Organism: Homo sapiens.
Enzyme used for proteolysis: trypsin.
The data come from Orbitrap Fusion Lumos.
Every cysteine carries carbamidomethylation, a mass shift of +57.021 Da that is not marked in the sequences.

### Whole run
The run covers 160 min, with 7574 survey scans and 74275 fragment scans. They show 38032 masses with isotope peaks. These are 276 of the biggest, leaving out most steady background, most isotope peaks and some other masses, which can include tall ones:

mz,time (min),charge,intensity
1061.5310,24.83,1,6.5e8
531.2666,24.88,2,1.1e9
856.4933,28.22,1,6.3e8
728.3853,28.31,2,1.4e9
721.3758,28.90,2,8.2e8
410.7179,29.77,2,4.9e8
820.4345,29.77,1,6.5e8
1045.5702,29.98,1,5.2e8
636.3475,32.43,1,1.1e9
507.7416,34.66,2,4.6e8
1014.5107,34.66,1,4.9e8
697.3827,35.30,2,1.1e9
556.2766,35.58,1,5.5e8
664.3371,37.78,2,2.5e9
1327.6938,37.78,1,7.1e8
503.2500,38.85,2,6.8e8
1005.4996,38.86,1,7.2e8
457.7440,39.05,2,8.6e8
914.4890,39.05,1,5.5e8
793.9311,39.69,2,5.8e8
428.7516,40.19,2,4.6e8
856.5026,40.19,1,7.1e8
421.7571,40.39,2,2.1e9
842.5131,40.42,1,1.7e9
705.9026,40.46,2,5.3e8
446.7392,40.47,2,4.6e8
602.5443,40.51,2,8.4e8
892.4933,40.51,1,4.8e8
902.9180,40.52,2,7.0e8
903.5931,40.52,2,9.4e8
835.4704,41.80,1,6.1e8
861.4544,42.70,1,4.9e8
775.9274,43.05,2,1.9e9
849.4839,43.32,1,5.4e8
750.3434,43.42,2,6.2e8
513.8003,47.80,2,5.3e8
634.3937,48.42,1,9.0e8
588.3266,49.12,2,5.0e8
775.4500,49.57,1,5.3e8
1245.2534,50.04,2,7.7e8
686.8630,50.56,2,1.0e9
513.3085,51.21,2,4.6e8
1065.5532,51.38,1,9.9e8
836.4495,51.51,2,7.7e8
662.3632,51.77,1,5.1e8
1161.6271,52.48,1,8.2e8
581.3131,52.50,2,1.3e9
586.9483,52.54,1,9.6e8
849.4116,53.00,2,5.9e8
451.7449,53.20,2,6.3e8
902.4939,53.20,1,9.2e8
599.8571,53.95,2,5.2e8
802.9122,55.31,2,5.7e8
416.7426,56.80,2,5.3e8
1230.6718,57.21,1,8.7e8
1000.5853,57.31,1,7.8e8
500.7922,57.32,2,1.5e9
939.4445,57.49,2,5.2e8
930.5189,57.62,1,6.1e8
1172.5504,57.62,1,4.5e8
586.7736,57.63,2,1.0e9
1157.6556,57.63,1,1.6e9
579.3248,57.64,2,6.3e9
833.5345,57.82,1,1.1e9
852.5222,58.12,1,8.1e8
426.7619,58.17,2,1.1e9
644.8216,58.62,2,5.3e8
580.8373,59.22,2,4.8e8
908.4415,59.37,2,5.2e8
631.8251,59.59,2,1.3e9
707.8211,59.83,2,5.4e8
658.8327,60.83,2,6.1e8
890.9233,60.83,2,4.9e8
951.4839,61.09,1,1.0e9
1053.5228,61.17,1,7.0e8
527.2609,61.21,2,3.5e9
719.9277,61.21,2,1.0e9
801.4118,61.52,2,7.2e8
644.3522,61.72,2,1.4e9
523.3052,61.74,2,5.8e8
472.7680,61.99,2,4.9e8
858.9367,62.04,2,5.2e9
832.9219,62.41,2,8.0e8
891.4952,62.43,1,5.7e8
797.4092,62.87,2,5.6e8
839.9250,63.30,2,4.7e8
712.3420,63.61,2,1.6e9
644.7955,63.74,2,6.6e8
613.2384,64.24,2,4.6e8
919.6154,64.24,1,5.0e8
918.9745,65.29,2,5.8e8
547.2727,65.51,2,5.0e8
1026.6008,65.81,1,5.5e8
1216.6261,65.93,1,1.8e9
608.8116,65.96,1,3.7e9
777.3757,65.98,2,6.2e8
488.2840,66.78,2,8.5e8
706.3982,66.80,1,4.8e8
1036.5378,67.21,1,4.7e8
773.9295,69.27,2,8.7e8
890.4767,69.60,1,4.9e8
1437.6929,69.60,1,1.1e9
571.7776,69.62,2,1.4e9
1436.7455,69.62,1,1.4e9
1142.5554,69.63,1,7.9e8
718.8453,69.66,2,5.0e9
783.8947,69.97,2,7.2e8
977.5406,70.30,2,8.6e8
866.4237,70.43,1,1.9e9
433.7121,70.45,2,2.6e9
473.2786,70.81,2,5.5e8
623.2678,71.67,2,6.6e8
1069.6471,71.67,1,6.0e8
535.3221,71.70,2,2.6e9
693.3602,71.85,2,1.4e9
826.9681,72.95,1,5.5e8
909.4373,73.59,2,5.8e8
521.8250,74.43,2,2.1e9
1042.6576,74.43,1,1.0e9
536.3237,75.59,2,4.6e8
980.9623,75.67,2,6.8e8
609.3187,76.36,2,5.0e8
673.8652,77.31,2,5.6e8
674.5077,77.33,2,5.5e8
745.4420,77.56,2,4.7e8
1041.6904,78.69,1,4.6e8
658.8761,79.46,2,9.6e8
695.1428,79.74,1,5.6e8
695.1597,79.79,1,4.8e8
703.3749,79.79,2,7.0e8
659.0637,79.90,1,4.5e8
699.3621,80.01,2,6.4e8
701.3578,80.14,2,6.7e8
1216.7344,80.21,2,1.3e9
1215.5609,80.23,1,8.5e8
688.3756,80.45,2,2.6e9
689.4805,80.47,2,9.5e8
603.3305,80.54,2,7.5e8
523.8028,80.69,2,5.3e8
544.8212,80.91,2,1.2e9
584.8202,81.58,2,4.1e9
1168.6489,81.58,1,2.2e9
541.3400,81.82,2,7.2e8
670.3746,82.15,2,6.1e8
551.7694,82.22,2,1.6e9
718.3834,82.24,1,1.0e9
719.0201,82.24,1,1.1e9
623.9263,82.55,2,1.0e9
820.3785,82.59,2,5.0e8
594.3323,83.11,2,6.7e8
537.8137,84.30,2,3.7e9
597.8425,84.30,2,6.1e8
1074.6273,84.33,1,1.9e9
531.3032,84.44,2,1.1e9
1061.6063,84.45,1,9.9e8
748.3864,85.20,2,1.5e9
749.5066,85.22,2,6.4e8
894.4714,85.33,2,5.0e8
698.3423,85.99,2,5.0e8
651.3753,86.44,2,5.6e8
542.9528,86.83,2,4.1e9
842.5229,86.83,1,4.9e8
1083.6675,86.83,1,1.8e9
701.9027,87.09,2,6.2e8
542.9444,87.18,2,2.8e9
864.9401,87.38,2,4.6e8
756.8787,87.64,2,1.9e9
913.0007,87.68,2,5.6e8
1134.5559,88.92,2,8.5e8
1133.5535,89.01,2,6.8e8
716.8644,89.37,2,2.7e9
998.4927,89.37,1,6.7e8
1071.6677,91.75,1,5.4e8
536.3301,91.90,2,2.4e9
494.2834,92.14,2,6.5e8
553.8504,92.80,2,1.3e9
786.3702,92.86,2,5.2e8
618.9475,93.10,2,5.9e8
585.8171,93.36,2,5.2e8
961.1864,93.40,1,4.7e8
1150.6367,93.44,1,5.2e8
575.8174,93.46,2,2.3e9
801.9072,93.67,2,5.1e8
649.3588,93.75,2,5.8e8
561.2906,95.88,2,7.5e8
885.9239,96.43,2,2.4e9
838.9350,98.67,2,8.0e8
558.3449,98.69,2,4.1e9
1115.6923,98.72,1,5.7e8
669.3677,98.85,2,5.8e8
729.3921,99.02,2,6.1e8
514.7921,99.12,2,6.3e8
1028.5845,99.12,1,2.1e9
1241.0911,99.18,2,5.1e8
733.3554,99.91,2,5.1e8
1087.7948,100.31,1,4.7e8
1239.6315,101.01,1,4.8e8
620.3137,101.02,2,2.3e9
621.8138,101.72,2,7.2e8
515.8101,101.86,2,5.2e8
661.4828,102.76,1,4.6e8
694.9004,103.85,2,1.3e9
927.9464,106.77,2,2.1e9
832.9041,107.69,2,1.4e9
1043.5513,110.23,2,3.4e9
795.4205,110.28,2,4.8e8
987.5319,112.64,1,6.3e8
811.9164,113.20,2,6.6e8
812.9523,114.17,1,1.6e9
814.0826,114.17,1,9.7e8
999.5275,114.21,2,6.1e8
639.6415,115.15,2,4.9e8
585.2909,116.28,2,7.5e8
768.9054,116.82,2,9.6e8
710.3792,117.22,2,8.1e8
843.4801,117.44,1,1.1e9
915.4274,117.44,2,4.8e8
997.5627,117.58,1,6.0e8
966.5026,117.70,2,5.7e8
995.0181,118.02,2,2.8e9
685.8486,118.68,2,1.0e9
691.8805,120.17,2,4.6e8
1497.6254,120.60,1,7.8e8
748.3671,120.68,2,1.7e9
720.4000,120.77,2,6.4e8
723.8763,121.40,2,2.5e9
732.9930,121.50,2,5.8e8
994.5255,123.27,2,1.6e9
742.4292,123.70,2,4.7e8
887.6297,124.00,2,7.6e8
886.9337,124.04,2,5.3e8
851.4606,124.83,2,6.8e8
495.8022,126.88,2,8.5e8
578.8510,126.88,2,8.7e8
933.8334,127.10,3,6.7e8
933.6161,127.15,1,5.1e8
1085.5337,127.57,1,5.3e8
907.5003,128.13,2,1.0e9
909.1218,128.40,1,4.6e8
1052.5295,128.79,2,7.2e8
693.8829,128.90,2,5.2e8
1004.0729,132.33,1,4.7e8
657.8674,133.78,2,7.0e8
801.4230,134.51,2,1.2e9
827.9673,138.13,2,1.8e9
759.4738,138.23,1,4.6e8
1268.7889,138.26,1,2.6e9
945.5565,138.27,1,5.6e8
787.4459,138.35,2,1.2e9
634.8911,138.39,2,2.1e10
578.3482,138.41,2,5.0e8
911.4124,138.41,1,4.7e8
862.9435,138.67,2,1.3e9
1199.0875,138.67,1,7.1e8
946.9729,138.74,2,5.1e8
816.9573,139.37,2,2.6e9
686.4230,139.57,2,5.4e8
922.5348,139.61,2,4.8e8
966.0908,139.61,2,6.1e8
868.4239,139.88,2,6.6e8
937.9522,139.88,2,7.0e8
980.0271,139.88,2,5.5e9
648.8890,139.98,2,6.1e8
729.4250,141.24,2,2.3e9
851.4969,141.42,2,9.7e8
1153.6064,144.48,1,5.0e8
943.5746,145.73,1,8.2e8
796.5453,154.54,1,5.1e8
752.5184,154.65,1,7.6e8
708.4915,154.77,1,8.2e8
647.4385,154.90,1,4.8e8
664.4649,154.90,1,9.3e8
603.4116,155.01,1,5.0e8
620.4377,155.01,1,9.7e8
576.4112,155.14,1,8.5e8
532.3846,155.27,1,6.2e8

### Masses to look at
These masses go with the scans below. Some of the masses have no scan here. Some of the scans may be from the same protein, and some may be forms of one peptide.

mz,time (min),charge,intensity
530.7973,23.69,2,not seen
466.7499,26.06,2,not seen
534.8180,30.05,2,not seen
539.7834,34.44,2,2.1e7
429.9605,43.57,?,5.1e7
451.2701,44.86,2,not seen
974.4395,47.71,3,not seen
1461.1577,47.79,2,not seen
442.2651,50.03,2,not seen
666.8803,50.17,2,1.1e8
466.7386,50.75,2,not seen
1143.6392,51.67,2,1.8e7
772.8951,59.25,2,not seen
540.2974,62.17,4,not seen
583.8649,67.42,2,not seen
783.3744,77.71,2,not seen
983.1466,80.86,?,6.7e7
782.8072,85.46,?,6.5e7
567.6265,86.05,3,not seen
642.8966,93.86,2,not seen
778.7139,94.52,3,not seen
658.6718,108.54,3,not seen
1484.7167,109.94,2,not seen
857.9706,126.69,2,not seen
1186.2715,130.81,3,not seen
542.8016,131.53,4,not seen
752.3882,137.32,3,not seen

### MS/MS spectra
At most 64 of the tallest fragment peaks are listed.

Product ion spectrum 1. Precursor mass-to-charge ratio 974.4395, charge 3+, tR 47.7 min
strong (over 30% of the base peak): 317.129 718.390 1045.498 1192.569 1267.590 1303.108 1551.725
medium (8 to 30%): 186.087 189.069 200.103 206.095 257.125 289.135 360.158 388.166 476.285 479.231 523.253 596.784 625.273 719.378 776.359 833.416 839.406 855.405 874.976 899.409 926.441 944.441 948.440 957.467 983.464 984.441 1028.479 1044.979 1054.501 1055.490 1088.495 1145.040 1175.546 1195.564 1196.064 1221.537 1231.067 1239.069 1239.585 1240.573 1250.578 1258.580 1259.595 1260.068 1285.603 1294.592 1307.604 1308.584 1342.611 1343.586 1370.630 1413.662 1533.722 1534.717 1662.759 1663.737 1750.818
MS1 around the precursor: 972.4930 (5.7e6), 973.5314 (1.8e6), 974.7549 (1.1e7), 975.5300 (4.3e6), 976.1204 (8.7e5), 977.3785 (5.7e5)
Match: MGQAGSTISNSHAQPFDFPDDNQNSKK
Confidence in the match: 99%
Runners-up: none in contention
Source protein: Gap junction alpha-1 protein (GJA1, P17302)
Labelled peaks: 186.087 (internal-GQ) | 189.069 (b2) | 200.103 (internal-QA) | 257.125 (internal-GQA) | 289.135 (a3) | 317.129 (b3) | 360.158 (internal-PFD) | 388.166 (b4) | 476.285 (y4) | 523.253 (y9^2+) | 596.784 (y10^2+) | 718.390 (y6) | 776.359 (y13^2+) | 833.416 (y7) | 944.441 (y16^2+) | 948.440 (y8) | 1028.479 (y9-17) | 1044.979 (y18^2+) | 1045.498 (y9) | 1088.495 (y19^2+) | 1145.040 (y20^2+) | 1175.546 (y10-17) | 1192.569 (y10) | 1195.564 (y21^2+) | 1196.064 (y21^2+ isotope) | 1239.069 (y22^2+) | 1258.580 (y23-18^2+) | 1267.590 (y23^2+) | 1294.592 (y24-17^2+) | 1303.108 (y24^2+) | 1307.604 (y11) | 1370.630 (b14) | 1533.722 (y13-18) | 1551.725 (y13) | 1662.759 (y14-17) | 1750.818 (y15)

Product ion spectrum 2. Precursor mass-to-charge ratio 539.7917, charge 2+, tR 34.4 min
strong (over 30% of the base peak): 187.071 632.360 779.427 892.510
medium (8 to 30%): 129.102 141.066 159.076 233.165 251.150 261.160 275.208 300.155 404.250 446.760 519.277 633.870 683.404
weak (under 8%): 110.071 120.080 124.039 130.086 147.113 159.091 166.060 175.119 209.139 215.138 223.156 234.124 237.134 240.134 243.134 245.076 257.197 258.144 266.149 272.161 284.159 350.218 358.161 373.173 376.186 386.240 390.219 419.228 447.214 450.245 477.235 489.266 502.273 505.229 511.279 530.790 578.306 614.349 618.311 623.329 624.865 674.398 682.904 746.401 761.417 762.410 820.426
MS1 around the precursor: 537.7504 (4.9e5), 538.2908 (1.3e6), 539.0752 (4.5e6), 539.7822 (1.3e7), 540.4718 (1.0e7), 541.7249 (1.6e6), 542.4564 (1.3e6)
Match: GEIFLDEKK
Confidence in the match: 99%
Runners-up: none in contention
Source protein: Peroxiredoxin-like 2A (PRXL2A, Q9BRX8)
Labelled peaks: 120.080 (immonium F) | 129.102 (y1-18) | 130.086 (y1-17) | 147.113 (y1) | 159.076 (a2) | 187.071 (b2) | 215.138 (internal-EI-28) | 233.165 (internal-IF-28) | 240.134 (internal-EK-18) | 243.134 (internal-EI) | 245.076 (internal-DE) | 257.197 (y2-18) | 258.144 (internal-EK) | 261.160 (internal-IF) | 272.161 (a3) | 275.208 (y2) | 300.155 (b3) | 358.161 (internal-LDE) | 373.173 (internal-DEK) | 376.186 (internal-FLD) | 386.240 (y3-18) | 390.219 (y6^2+) | 404.250 (y3) | 446.760 (y7^2+) | 489.266 (internal-IFLD) | 502.273 (y8-18^2+) | 505.229 (internal-FLDE) | 511.279 (y8^2+) | 519.277 (y4) | 530.790 (precursor-18^2+) | 614.349 (y5-18) | 632.360 (y5) | 761.417 (y6-18) | 762.410 (y6-17) | 779.427 (y6) | 892.510 (y7)

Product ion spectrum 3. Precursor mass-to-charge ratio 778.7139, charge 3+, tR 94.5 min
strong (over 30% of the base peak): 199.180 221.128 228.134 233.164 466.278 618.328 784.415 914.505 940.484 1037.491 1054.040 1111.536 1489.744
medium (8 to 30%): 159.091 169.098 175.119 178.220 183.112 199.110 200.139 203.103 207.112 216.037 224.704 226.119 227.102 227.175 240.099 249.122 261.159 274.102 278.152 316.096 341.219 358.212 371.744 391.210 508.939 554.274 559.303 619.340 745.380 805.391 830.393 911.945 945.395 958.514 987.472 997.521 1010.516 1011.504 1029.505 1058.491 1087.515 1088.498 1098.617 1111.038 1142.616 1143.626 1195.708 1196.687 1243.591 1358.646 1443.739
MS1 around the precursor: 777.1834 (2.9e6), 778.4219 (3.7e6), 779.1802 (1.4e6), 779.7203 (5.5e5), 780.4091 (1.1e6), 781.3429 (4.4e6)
Match: IFTTGDVNKDGKLDFEEFMK
Confidence in the match: 90%
Runners-up: none in contention
Source protein: Mitochondrial adenyl nucleotide antiporter SLC25A24 (SLC25A24, Q6NUK1)
Labelled peaks: 233.164 (a2) | 261.159 (b2) | 278.152 (y2) | 554.274 (y4) | 830.393 (b8-18) | 945.395 (y7) | 958.514 (b9-18) | 1037.491 (y18^2+) | 1058.491 (y8) | 1111.038 (y19^2+) | 1111.536 (y19^2+ isotope) | 1243.591 (y10) | 1358.646 (y11)

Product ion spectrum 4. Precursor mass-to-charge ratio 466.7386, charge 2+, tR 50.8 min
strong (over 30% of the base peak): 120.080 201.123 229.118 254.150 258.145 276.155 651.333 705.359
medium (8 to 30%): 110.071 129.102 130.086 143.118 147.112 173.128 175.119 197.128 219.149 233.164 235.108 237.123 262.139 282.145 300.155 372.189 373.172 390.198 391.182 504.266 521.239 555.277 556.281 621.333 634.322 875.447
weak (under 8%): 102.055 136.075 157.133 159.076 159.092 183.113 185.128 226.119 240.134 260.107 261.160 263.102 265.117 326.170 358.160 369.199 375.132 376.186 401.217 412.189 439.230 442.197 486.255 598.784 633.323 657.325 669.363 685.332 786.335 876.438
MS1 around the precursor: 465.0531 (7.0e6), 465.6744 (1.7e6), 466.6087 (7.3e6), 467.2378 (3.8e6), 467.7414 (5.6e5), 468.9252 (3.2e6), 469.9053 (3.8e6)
Match: unknown

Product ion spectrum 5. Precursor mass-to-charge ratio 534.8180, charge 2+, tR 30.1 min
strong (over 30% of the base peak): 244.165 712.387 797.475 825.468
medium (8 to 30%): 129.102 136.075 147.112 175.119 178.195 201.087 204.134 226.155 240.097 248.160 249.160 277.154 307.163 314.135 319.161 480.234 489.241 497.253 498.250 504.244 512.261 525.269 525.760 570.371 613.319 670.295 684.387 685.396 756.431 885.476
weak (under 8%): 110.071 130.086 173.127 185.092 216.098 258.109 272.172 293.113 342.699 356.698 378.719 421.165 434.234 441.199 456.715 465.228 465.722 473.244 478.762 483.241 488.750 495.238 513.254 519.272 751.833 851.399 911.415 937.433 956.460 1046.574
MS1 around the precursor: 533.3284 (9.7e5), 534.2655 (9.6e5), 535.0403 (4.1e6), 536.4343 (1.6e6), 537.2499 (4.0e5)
Match: ADAEVIILPK
Confidence in the match: 90%
Runners-up: none in contention
Source protein: H/ACA ribonucleoprotein complex subunit DKC1 (DKC1, O60832)
Labelled peaks: 129.102 (y1-18) | 130.086 (y1-17) | 147.112 (y1) | 226.155 (y2-18) | 240.097 (b3-18) | 244.165 (y2) | 258.109 (b3) | 684.387 (a7) | 712.387 (b7) | 797.475 (a8) | 825.468 (b8)

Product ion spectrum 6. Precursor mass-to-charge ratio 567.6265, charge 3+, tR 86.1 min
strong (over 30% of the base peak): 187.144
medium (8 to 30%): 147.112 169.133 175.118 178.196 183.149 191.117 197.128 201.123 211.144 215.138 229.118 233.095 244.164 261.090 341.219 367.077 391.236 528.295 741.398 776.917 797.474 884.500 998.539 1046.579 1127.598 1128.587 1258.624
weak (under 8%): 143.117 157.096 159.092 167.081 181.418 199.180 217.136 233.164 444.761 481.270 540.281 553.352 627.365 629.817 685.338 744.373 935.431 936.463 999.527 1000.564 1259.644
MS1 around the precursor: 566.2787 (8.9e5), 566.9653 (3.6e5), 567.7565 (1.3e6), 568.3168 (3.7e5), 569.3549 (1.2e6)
Match: TIVEMENSGLVHMLK
Confidence in the match: 99%
Runners-up: none in contention
Source protein: Cullin-3 (CUL3, Q13618)
Labelled peaks: 147.112 (y1) | 187.144 (a2) | 197.128 (b2-18) | 201.123 (internal-VE-28) | 215.138 (b2) | 229.118 (internal-VE) | 233.095 (internal-EM-28) | 261.090 (internal-EM) | 391.236 (y3) | 528.295 (y4) | 627.365 (y5) | 629.817 (y11^2+) | 685.338 (y12-18^2+) | 797.474 (y7) | 884.500 (y8) | 998.539 (y9) | 1258.624 (y11)

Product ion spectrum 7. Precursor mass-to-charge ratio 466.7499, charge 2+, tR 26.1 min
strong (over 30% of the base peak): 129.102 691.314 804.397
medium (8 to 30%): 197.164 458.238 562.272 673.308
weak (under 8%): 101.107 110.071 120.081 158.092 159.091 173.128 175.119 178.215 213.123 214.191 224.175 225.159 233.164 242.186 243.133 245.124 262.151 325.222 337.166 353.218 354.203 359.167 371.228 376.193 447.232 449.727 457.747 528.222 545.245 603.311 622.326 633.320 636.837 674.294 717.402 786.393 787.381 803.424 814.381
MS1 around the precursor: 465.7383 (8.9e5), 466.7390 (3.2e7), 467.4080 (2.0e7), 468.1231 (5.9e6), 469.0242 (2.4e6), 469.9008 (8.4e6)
Match: KIEWNSR
Confidence in the match: 99%
Runners-up: none in contention
Source protein: TLC domain-containing protein 4 (TLCD4, Q96MV1)
Labelled peaks: 101.107 (a1) | 158.092 (y1-17) | 159.091 (immonium W) | 175.119 (y1) | 214.191 (a2) | 224.175 (b2-18) | 225.159 (b2-17) | 242.186 (b2) | 243.133 (internal-IE) | 245.124 (y2-17) | 262.151 (y2) | 353.218 (b3-18) | 354.203 (b3-17) | 359.167 (y3-17) | 371.228 (b3) | 376.193 (y3) | 457.747 (precursor-18^2+) | 458.238 (precursor-17^2+) | 545.245 (y4-17) | 562.272 (y4) | 673.308 (y5-18) | 674.294 (y5-17) | 691.314 (y5) | 786.393 (y6-18) | 804.397 (y6)

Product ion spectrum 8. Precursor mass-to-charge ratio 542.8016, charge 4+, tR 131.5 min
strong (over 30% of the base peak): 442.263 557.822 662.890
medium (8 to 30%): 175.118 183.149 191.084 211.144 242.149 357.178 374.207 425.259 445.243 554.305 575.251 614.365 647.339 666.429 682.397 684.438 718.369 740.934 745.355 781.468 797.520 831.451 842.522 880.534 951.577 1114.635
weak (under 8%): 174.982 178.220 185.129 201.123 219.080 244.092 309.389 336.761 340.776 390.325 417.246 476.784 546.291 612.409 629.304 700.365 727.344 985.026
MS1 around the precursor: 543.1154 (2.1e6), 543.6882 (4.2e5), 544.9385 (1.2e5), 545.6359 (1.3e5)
Match: SMLDQLGVPLYAVVKEHIR
Confidence in the match: 99%
Runners-up: none in contention
Source protein: Peroxiredoxin-like 2A (PRXL2A, Q9BRX8)
Labelled peaks: 175.118 (y1) | 183.149 (internal-PL-28) | 191.084 (a2) | 211.144 (internal-PL) | 219.080 (b2) | 242.149 (internal-QL) | 244.092 (internal-DQ) | 357.178 (internal-LDQ) | 374.207 (internal-PLY) | 425.259 (y3) | 442.263 (y11^3+) | 445.243 (internal-PLYA) | 554.305 (y4) | 557.822 (y9^2+) | 575.251 (b5) | 614.365 (y10^2+) | 662.890 (y11^2+) | 682.397 (y5) | 727.344 (b7-18) | 740.934 (y13^2+) | 745.355 (b7) | 781.468 (y6) | 880.534 (y7) | 951.577 (y8) | 1114.635 (y9)

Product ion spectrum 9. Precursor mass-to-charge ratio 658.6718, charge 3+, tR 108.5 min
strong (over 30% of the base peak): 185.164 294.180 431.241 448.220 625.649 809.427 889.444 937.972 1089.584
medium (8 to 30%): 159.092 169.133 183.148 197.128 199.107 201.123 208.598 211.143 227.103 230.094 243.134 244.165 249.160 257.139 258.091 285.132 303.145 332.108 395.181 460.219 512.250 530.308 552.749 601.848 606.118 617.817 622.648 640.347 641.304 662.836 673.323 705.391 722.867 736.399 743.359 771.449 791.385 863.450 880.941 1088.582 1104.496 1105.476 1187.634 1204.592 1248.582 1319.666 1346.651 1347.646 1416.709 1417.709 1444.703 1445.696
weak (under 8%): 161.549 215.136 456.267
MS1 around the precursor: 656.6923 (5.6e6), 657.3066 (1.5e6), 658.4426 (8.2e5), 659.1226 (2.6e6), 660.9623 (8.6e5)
Match: VPCFLRDWELQVHFK
Confidence in the match: 99%
Runners-up: none in contention
Source protein: VIP36-like protein (LMAN2L, Q9H0V9)
Labelled peaks: 159.092 (immonium W) | 169.133 (a2) | 197.128 (b2) | 294.180 (y2) | 431.241 (y3) | 530.308 (y4) | 625.649 (y14^3+) | 771.449 (y6) | 809.427 (y12^2+) | 889.444 (y13^2+) | 937.972 (y14^2+) | 1416.709 (a11) | 1417.709 (a11 isotope) | 1444.703 (b11) | 1445.696 (b11 isotope)

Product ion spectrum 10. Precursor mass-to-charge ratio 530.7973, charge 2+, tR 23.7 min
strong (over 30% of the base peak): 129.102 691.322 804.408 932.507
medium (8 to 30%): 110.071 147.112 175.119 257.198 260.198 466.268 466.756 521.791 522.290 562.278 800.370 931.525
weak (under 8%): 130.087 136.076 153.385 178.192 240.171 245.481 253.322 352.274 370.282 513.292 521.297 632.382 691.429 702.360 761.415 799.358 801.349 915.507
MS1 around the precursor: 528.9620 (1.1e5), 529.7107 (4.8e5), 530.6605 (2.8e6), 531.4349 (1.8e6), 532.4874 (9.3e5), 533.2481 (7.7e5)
Against scan 7, this peptide measures about 128.09 Da heavier. Recurring here: scan 7's y1, y4, y5 and y6. Shifted by that mass: that scan's b2 to 370.282 (b3 here).
Match: KKIEWNSR
Confidence in the match: 99%
Runners-up: none in contention
Source protein: TLC domain-containing protein 4 (TLCD4, Q96MV1)
Labelled peaks: 175.119 (y1) | 240.171 (b2-17) | 257.198 (b2) | 352.274 (b3-18) | 370.282 (b3) | 466.756 (y7^2+) | 521.791 (precursor-18^2+) | 522.290 (precursor-17^2+) | 562.278 (y4) | 691.322 (y5) | 804.408 (y6) | 932.507 (y7)

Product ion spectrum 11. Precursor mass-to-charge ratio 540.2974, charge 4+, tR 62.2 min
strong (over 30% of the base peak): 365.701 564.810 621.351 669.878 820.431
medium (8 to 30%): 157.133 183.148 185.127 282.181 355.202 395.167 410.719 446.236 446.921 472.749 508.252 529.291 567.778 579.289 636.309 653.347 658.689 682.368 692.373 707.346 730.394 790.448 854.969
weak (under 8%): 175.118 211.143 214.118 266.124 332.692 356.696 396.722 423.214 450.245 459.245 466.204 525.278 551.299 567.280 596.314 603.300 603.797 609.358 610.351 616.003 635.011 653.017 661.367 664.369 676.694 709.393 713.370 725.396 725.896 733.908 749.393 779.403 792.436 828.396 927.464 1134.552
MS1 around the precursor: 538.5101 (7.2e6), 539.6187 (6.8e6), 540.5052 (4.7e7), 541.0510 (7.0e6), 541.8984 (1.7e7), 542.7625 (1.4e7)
Match: LAAGHELQPLAIVDQRPSSR
Confidence in the match: 99%
Runners-up: none in contention
Source protein: Gap junction alpha-1 protein (GJA1, P17302)
Labelled peaks: 157.133 (a2) | 175.118 (y1) | 183.148 (internal-PL-28) | 185.127 (b2) | 211.143 (internal-PL) | 266.124 (internal-AGH) | 282.181 (internal-PLA) | 356.696 (y6-18^2+) | 365.701 (y6^2+) | 395.167 (internal-AGHE) | 410.719 (b8^2+) | 423.214 (y7^2+) | 446.236 (y4) | 446.921 (y12^3+) | 450.245 (b5) | 459.245 (b9^2+) | 472.749 (y8^2+) | 508.252 (internal-HELQ) | 529.291 (y9^2+) | 564.810 (y10^2+) | 579.289 (b6) | 609.358 (internal-PLAIVD) | 616.003 (y16^3+) | 621.351 (y11^2+) | 635.011 (y17^3+) | 658.689 (y18^3+) | 661.367 (y12-17^2+) | 669.878 (y12^2+) | 682.368 (y19^3+) | 692.373 (b7) | 713.370 (y6-17) | 725.396 (y13-17^2+) | 725.896 (y13-17^2+ isotope) | 730.394 (y6) | 733.908 (y13^2+) | 790.448 (y14^2+) | 792.436 (a8) | 820.431 (b8) | 828.396 (y7-17) | 854.969 (y15^2+) | 927.464 (y8-17)

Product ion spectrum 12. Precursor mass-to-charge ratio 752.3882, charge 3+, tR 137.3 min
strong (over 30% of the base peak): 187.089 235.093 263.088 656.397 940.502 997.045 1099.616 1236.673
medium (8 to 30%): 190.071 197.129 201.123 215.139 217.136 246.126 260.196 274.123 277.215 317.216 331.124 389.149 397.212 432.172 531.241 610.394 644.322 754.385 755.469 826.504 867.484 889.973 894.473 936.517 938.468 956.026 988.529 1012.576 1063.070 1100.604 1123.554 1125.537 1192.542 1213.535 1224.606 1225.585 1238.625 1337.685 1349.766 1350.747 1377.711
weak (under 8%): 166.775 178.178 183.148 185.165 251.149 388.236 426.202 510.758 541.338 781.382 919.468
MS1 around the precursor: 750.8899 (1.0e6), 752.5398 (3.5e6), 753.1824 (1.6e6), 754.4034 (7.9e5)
Match: MMITSQDVLHSWAVPT(fo)LGLK
Confidence in the match: 85%
Runners-up: none in contention
Source protein: Cytochrome c oxidase subunit 2 (MT-CO2, P00403)
Labelled peaks: 197.129 (internal-VP) | 215.139 (internal-IT) | 235.093 (a2) | 251.149 (internal-LH) | 260.196 (y2) | 263.088 (b2) | 317.216 (y3) | 331.124 (internal-SQD) | 432.172 (internal-TSQD) | 541.338 (y5-18) | 656.397 (y6) | 755.469 (y7) | 826.504 (y8) | 889.973 (y16^2+) | 940.502 (y17^2+) | 988.529 (y18-17^2+) | 997.045 (y18^2+) | 1012.576 (y9) | 1099.616 (y10) | 1225.585 (b11-18) | 1236.673 (y11) | 1349.766 (y12)

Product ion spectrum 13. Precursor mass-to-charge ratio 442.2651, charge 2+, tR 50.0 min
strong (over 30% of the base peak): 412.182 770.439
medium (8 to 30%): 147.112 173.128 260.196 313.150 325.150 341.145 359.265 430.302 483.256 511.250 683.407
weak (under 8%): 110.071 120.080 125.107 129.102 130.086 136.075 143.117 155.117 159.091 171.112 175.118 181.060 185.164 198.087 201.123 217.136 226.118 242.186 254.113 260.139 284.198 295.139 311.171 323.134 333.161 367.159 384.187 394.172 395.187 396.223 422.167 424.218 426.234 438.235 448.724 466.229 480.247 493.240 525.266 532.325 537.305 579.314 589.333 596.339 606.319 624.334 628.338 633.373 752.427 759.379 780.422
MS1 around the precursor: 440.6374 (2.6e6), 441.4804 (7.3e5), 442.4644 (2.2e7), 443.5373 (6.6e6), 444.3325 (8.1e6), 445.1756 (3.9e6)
Match: LSD(-h2o)GVAVLK
Confidence in the match: 85%
Runners-up: none in contention
Source protein: 60 kDa heat shock protein, mitochondrial (HSPD1, P10809)
Labelled peaks: 129.102 (y1-18) | 130.086 (y1-17) | 143.117 (internal-VA-28) | 147.112 (y1) | 171.112 (internal-VA) | 173.128 (a2) | 201.123 (b2) | 242.186 (y2-18) | 254.113 (internal-D(-h2o)GV) | 260.196 (y2) | 284.198 (internal-AVL) | 325.150 (internal-D(-h2o)GVA) | 341.145 (internal-SD(-h2o)GV) | 359.265 (y3) | 430.302 (y4) | 525.266 (b6) | 596.339 (a7) | 606.319 (b7-18) | 624.334 (b7) | 683.407 (y7) | 752.427 (y8-18) | 770.439 (y8)

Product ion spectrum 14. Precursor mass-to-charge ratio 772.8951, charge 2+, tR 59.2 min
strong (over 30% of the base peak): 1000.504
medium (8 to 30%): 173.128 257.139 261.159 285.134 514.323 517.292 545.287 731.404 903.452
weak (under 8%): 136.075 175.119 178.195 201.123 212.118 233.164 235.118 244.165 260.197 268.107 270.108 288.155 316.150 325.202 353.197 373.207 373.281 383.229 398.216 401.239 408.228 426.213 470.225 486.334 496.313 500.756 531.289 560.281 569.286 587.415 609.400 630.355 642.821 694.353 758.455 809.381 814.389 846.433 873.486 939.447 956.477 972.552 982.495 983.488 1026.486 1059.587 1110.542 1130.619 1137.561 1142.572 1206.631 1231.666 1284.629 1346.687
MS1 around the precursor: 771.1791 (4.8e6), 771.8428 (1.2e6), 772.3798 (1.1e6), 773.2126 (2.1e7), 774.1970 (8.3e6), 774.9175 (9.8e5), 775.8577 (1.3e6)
Match: FLFHPGDTVPSTAR
Confidence in the match: 99%
Runners-up: none in contention
Source protein: Transmembrane protein 176B (TMEM176B, Q3YBM2)
Labelled peaks: 173.128 (internal-TV-28) | 175.119 (y1) | 201.123 (internal-TV) | 233.164 (a2) | 235.118 (internal-HP) | 257.139 (internal-FH-28) | 261.159 (b2) | 270.108 (internal-PGD) | 285.134 (internal-FH) | 316.150 (internal-DTV) | 398.216 (internal-LFH) | 408.228 (b3) | 470.225 (internal-PGDTV) | 500.756 (y10^2+) | 517.292 (a4) | 531.289 (y5) | 545.287 (b4) | 560.281 (y11-18^2+) | 569.286 (y11^2+) | 630.355 (y6) | 642.821 (y12^2+) | 731.404 (y7) | 814.389 (b7) | 846.433 (y8) | 903.452 (y9) | 982.495 (y10-18) | 1000.504 (y10) | 1137.561 (y11) | 1284.629 (y12)

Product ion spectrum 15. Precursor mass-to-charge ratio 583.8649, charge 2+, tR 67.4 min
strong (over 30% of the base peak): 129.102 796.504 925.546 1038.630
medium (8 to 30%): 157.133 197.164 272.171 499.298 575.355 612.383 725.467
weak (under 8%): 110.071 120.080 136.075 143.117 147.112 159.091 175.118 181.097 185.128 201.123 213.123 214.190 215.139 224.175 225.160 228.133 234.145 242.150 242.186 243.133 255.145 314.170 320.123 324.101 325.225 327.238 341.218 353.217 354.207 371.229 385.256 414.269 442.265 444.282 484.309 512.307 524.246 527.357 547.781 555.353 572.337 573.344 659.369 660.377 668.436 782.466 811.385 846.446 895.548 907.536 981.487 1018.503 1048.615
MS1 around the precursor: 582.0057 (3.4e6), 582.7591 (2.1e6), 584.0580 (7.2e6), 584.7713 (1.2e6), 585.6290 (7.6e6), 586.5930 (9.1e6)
Match: KIEALLNLPR
Confidence in the match: 99%
Runners-up: none in contention
Source protein: Complex I assembly factor TIMMDC1, mitochondrial (TIMMDC1, Q9NPL8)
Labelled peaks: 157.133 (internal-AL-28) | 175.118 (y1) | 185.128 (internal-AL) | 214.190 (a2) | 215.139 (internal-IE-28) | 224.175 (b2-18) | 225.160 (b2-17) | 228.133 (internal-LN) | 242.186 (b2) | 243.133 (internal-IE) | 255.145 (y2-17) | 272.171 (y2) | 314.170 (internal-IEA) | 341.218 (internal-LLN) | 353.217 (b3-18) | 371.229 (b3) | 385.256 (y3) | 414.269 (a4) | 442.265 (b4) | 499.298 (y4) | 527.357 (a5) | 555.353 (b5) | 575.355 (precursor-17^2+) | 612.383 (y5) | 668.436 (b6) | 725.467 (y6) | 796.504 (y7) | 907.536 (y8-18) | 925.546 (y8) | 1038.630 (y9)

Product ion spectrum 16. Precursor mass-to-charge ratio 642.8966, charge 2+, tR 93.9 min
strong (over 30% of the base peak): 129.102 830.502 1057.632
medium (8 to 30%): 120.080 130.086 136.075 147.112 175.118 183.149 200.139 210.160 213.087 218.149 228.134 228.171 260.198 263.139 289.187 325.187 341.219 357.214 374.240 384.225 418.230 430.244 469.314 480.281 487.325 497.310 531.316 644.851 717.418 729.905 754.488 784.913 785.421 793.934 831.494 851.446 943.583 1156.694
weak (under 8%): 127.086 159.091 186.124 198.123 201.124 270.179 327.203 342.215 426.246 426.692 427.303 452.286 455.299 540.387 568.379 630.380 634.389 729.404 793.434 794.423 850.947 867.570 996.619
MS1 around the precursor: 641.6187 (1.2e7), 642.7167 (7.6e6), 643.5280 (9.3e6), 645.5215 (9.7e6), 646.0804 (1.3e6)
Match: KVNLLSVLEAAK
Confidence in the match: 99%
Runners-up: none in contention
Source protein: Peroxiredoxin-like 2A (PRXL2A, Q9BRX8)
Labelled peaks: 129.102 (y1-18) | 130.086 (y1-17) | 147.112 (y1) | 200.139 (y2-18) | 201.124 (y2-17) | 210.160 (b2-18) | 218.149 (y2) | 228.171 (b2) | 289.187 (y3) | 325.187 (b3-17) | 327.203 (internal-VNL) | 341.219 (internal-NLL) | 342.215 (b3) | 418.230 (y4) | 427.303 (a4) | 455.299 (b4) | 531.316 (y5) | 540.387 (a5) | 568.379 (b5) | 630.380 (y6) | 634.389 (precursor-17^2+) | 717.418 (y7) | 754.488 (b7) | 830.502 (y8) | 867.570 (b8) | 943.583 (y9) | 996.619 (b9) | 1057.632 (y10) | 1156.694 (y11)

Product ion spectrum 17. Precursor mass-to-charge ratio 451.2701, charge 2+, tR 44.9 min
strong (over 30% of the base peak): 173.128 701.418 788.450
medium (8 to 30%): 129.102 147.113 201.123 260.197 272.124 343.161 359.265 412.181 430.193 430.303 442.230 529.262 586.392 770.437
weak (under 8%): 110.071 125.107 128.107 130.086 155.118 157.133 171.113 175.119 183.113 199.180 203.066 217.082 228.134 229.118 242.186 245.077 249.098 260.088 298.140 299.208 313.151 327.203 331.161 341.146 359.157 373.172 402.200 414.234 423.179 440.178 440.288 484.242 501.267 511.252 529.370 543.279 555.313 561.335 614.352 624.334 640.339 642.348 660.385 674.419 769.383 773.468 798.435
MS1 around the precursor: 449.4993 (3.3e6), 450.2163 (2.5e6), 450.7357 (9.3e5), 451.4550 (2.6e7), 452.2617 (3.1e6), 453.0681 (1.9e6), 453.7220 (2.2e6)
Compared with scan 13, the neutral mass is about 18.01 Da heavier. Recurring here: that scan's b2, y1, y2, y3 and y4. Moved by the same mass: scan 13's b6 to 543.279, b7 to 642.348, y7 to 701.418, y8 to 788.450.
Match: LSDGVAVLK
Confidence in the match: 99%
Runners-up: none in contention
Source protein: 60 kDa heat shock protein, mitochondrial (HSPD1, P10809)
Labelled peaks: 129.102 (y1-18) | 130.086 (y1-17) | 147.113 (y1) | 171.113 (internal-VA) | 173.128 (a2) | 183.113 (b2-18) | 201.123 (b2) | 203.066 (internal-SD) | 228.134 (internal-GVA) | 242.186 (y2-18) | 260.088 (internal-SDG) | 260.197 (y2) | 272.124 (internal-DGV) | 298.140 (b3-18) | 327.203 (internal-GVAV) | 343.161 (internal-DGVA) | 359.157 (internal-SDGV) | 359.265 (y3) | 373.172 (b4) | 430.303 (y4) | 529.370 (y5) | 543.279 (b6) | 586.392 (y6) | 614.352 (a7) | 624.334 (b7-18) | 642.348 (b7) | 701.418 (y7) | 770.437 (y8-18) | 788.450 (y8)

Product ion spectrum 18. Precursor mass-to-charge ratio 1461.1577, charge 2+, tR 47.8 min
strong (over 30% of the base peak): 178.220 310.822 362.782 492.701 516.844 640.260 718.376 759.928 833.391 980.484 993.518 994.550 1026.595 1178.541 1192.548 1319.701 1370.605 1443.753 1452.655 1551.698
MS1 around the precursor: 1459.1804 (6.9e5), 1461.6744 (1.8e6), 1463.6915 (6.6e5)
The same neutral mass as scan 1, at another charge and at about the same time. Shared peaks include that scan's b14, y6, y10 and y13.
Match: MGQAGSTISNSHAQPFDFPDDNQNSKK
Confidence in the match: 60%
Runners-up: none in contention
Source protein: Gap junction alpha-1 protein (GJA1, P17302), if the peptide is right
Labelled peaks: 718.376 (y6) | 833.391 (b9) | 1192.548 (y10) | 1370.605 (b14) | 1452.655 (precursor-17^2+) | 1551.698 (y13)

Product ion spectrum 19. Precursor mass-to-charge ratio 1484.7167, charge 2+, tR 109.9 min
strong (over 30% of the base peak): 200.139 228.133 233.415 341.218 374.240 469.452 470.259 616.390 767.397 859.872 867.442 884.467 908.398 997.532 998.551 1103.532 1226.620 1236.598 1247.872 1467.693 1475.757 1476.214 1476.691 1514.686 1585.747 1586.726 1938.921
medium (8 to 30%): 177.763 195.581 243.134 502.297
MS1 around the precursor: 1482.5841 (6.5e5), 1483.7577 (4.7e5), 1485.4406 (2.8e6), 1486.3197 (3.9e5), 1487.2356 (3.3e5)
Match: NLLEVSEVEQELACQNDHSSALQNIK
Confidence in the match: 90%
Runners-up: none in contention
Source protein: Vacuolar protein sorting-associated protein 45 (VPS45, Q9NRW7)
Labelled peaks: 200.139 (a2) | 228.133 (b2) | 243.134 (internal-LE) | 341.218 (b3) | 374.240 (y3) | 470.259 (b4) | 502.297 (y4) | 767.397 (b7-18) | 867.442 (b8-17) | 884.467 (b8) | 997.532 (y9) | 1226.620 (y11) | 1476.214 (precursor-17^2+) | 1514.686 (y13) | 1585.747 (y14) | 1938.921 (y17-17)

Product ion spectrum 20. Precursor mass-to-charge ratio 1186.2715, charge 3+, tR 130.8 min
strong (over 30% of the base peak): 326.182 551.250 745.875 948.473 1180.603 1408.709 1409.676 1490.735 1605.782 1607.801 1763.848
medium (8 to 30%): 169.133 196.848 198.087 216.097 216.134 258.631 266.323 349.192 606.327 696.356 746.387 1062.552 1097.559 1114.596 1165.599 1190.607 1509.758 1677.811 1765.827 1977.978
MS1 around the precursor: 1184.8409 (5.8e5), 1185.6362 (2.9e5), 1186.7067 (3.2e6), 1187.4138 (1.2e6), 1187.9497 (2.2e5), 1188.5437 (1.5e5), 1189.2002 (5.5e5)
Match: QSKPVTTPEEIAQVATISAN(deam)GDKEIGNIISDAMK
Confidence in the match: 90%
Runners-up: none in contention
Source protein: 60 kDa heat shock protein, mitochondrial (HSPD1, P10809)
Labelled peaks: 198.087 (b2-18) | 216.097 (b2) | 216.134 (internal-SK) | 326.182 (b3-18) | 349.192 (y3) | 551.250 (y5) | 696.356 (b13-18^2+) | 745.875 (y14^2+) | 746.387 (b14-17^2+) | 948.473 (y9) | 1062.552 (b21^2+) | 1097.559 (b10) | 1165.599 (y23-17^2+) | 1180.603 (precursor-17^3+) | 1190.607 (y11) | 1490.735 (y14) | 1605.782 (y15) | 1763.848 (y17) | 1977.978 (y19)

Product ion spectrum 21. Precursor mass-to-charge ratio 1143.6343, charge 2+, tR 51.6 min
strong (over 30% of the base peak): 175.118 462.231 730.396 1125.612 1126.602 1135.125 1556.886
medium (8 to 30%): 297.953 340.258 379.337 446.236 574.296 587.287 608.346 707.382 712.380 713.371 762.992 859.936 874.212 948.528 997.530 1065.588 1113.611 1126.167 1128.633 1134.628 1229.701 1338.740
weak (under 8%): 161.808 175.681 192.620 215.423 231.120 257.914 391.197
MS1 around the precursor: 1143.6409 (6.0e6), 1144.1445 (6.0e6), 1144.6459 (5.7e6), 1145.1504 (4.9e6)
Compared with scan 11, the neutral mass is about 128.09 Da heavier. Shared peaks include that scan's y1, y4 and y6. Shifted by that mass: that scan's b6 to 707.382 (b7 here), b8 to 948.528 (b9 here).
Match: KLAAGHELQPLAIVDQRPSSR
Confidence in the match: 90%
Runners-up: none in contention
Source protein: Gap junction alpha-1 protein (GJA1, P17302)
Labelled peaks: 175.118 (y1) | 446.236 (y4) | 707.382 (b7) | 712.380 (y6-18) | 713.371 (y6-17) | 730.396 (y6) | 948.528 (b9) | 1128.633 (y10) | 1134.628 (precursor-18^2+) | 1135.125 (precursor-17^2+) | 1229.701 (b12) | 1338.740 (y12) | 1556.886 (b15)

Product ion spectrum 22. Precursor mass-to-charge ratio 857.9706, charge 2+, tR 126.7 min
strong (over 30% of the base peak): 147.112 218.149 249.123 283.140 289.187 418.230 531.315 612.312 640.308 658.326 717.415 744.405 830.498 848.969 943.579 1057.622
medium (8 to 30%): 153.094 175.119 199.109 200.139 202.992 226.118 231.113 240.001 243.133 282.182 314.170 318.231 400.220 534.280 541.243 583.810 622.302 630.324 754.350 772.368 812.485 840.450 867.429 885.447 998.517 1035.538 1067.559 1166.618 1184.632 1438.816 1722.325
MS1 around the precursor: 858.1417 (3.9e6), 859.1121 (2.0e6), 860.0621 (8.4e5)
Against scan 16, this peptide measures about 430.15 Da heavier. Shared peaks include that scan's y2, y3, y4, y5, y7, y8, y9 and y10. Moved by the same mass: that scan's b2 to 658.326 (b6 here), b3 to 772.368 (b7 here), b4 to 885.447 (b8 here), b5 to 998.517 (b9 here), b7 to 1184.632 (b11 here).
Match: EFGD(-h2o)KVNLLSVLEAAK
Confidence in the match: 80%
Runners-up: none in contention
Source protein: Peroxiredoxin-like 2A (PRXL2A, Q9BRX8), if the peptide is right
Labelled peaks: 147.112 (y1) | 200.139 (y2-18) | 218.149 (y2) | 226.118 (internal-D(-h2o)K) | 243.133 (internal-LE) | 249.123 (a2) | 283.140 (internal-GD(-h2o)K) | 289.187 (y3) | 314.170 (internal-LEA) | 400.220 (y4-18) | 418.230 (y4) | 531.315 (y5) | 534.280 (b10-18^2+) | 541.243 (b5-18) | 583.810 (b11-18^2+) | 630.324 (a6) | 640.308 (b6-18) | 658.326 (b6) | 717.415 (y7) | 754.350 (b7-18) | 772.368 (b7) | 812.485 (y8-18) | 830.498 (y8) | 848.969 (precursor-18^2+) | 867.429 (b8-18) | 885.447 (b8) | 943.579 (y9) | 998.517 (b9) | 1057.622 (y10) | 1067.559 (b10-18) | 1166.618 (b11-18) | 1184.632 (b11) | 1438.816 (y14)

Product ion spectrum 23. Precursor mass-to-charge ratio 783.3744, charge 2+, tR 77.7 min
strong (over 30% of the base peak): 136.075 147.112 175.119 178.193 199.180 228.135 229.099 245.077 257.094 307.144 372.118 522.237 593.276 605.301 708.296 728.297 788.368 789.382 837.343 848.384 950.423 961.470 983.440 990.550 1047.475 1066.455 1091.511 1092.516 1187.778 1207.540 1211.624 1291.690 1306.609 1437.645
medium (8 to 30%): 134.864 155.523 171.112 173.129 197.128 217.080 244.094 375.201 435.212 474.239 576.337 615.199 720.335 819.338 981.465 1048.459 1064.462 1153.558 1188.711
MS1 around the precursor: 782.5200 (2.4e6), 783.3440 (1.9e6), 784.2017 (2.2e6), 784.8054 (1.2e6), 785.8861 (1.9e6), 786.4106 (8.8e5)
Match: KMVDMLQDS(fo)FPAR
Confidence in the match: 85%
Runners-up: none in contention
Source protein: Retinaldehyde-binding protein 1 (RLBP1, P12271)
Labelled peaks: 175.119 (y1) | 474.239 (b4) | 605.301 (y5) | 720.335 (y6) | 848.384 (y7) | 961.470 (y8) | 1092.516 (y9) | 1207.540 (y10) | 1306.609 (y11) | 1437.645 (y12)

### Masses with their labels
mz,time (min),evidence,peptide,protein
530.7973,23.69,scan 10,KKIEWNSR,TLCD4
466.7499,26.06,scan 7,KIEWNSR,TLCD4
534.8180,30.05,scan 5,ADAEVIILPK,DKC1
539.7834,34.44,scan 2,GEIFLDEKK,PRXL2A
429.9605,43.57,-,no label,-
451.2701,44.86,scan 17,LSDGVAVLK,HSPD1
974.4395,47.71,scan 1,MGQAGSTISNSHAQPFDFPDDNQNSKK,GJA1
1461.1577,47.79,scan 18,MGQAGSTISNSHAQPFDFPDDNQNSKK (uncertain),"GJA1, if the peptide is right"
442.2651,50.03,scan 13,LSD(-h2o)GVAVLK,HSPD1
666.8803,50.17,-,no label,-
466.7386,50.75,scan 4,no label,-
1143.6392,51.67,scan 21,KLAAGHELQPLAIVDQRPSSR,GJA1
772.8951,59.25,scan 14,FLFHPGDTVPSTAR,TMEM176B
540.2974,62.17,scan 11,LAAGHELQPLAIVDQRPSSR,GJA1
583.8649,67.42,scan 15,KIEALLNLPR,TIMMDC1
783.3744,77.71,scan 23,KMVDMLQDS(fo)FPAR,RLBP1
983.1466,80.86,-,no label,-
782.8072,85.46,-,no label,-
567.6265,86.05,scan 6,TIVEMENSGLVHMLK,CUL3
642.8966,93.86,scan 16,KVNLLSVLEAAK,PRXL2A
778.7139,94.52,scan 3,IFTTGDVNKDGKLDFEEFMK,SLC25A24
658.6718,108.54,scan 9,VPCFLRDWELQVHFK,LMAN2L
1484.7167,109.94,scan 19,NLLEVSEVEQELACQNDHSSALQNIK,VPS45
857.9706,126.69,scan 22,EFGD(-h2o)KVNLLSVLEAAK (uncertain),"PRXL2A, if the peptide is right"
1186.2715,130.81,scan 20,QSKPVTTPEEIAQVATISAN(deam)GDKEIGNIISDAMK,HSPD1
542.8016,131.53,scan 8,SMLDQLGVPLYAVVKEHIR,PRXL2A
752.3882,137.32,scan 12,MMITSQDVLHSWAVPT(fo)LGLK,MT-CO2

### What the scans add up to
- Scans 1, 11 and 21: 3 peptides of Gap junction alpha-1 protein (GJA1, P17302). These scans cover residues 320-366 of its 382 residues. Scan 18 may belong here too.
- Scans 2, 8 and 16: 3 peptides of Peroxiredoxin-like 2A (PRXL2A, Q9BRX8). These scans cover residues 100-118, 130-138 and 206-217 of its 229 residues. Scan 22 may belong here too.
- Scans 7 and 10: 2 peptides of TLC domain-containing protein 4 (TLCD4, Q96MV1). These scans cover residues 45-52 of its 263 residues.
- Scans 13, 17 and 20: 2 peptides of 60 kDa heat shock protein, mitochondrial (HSPD1, P10809). These scans cover residues 158-191 and 397-405 of its 573 residues.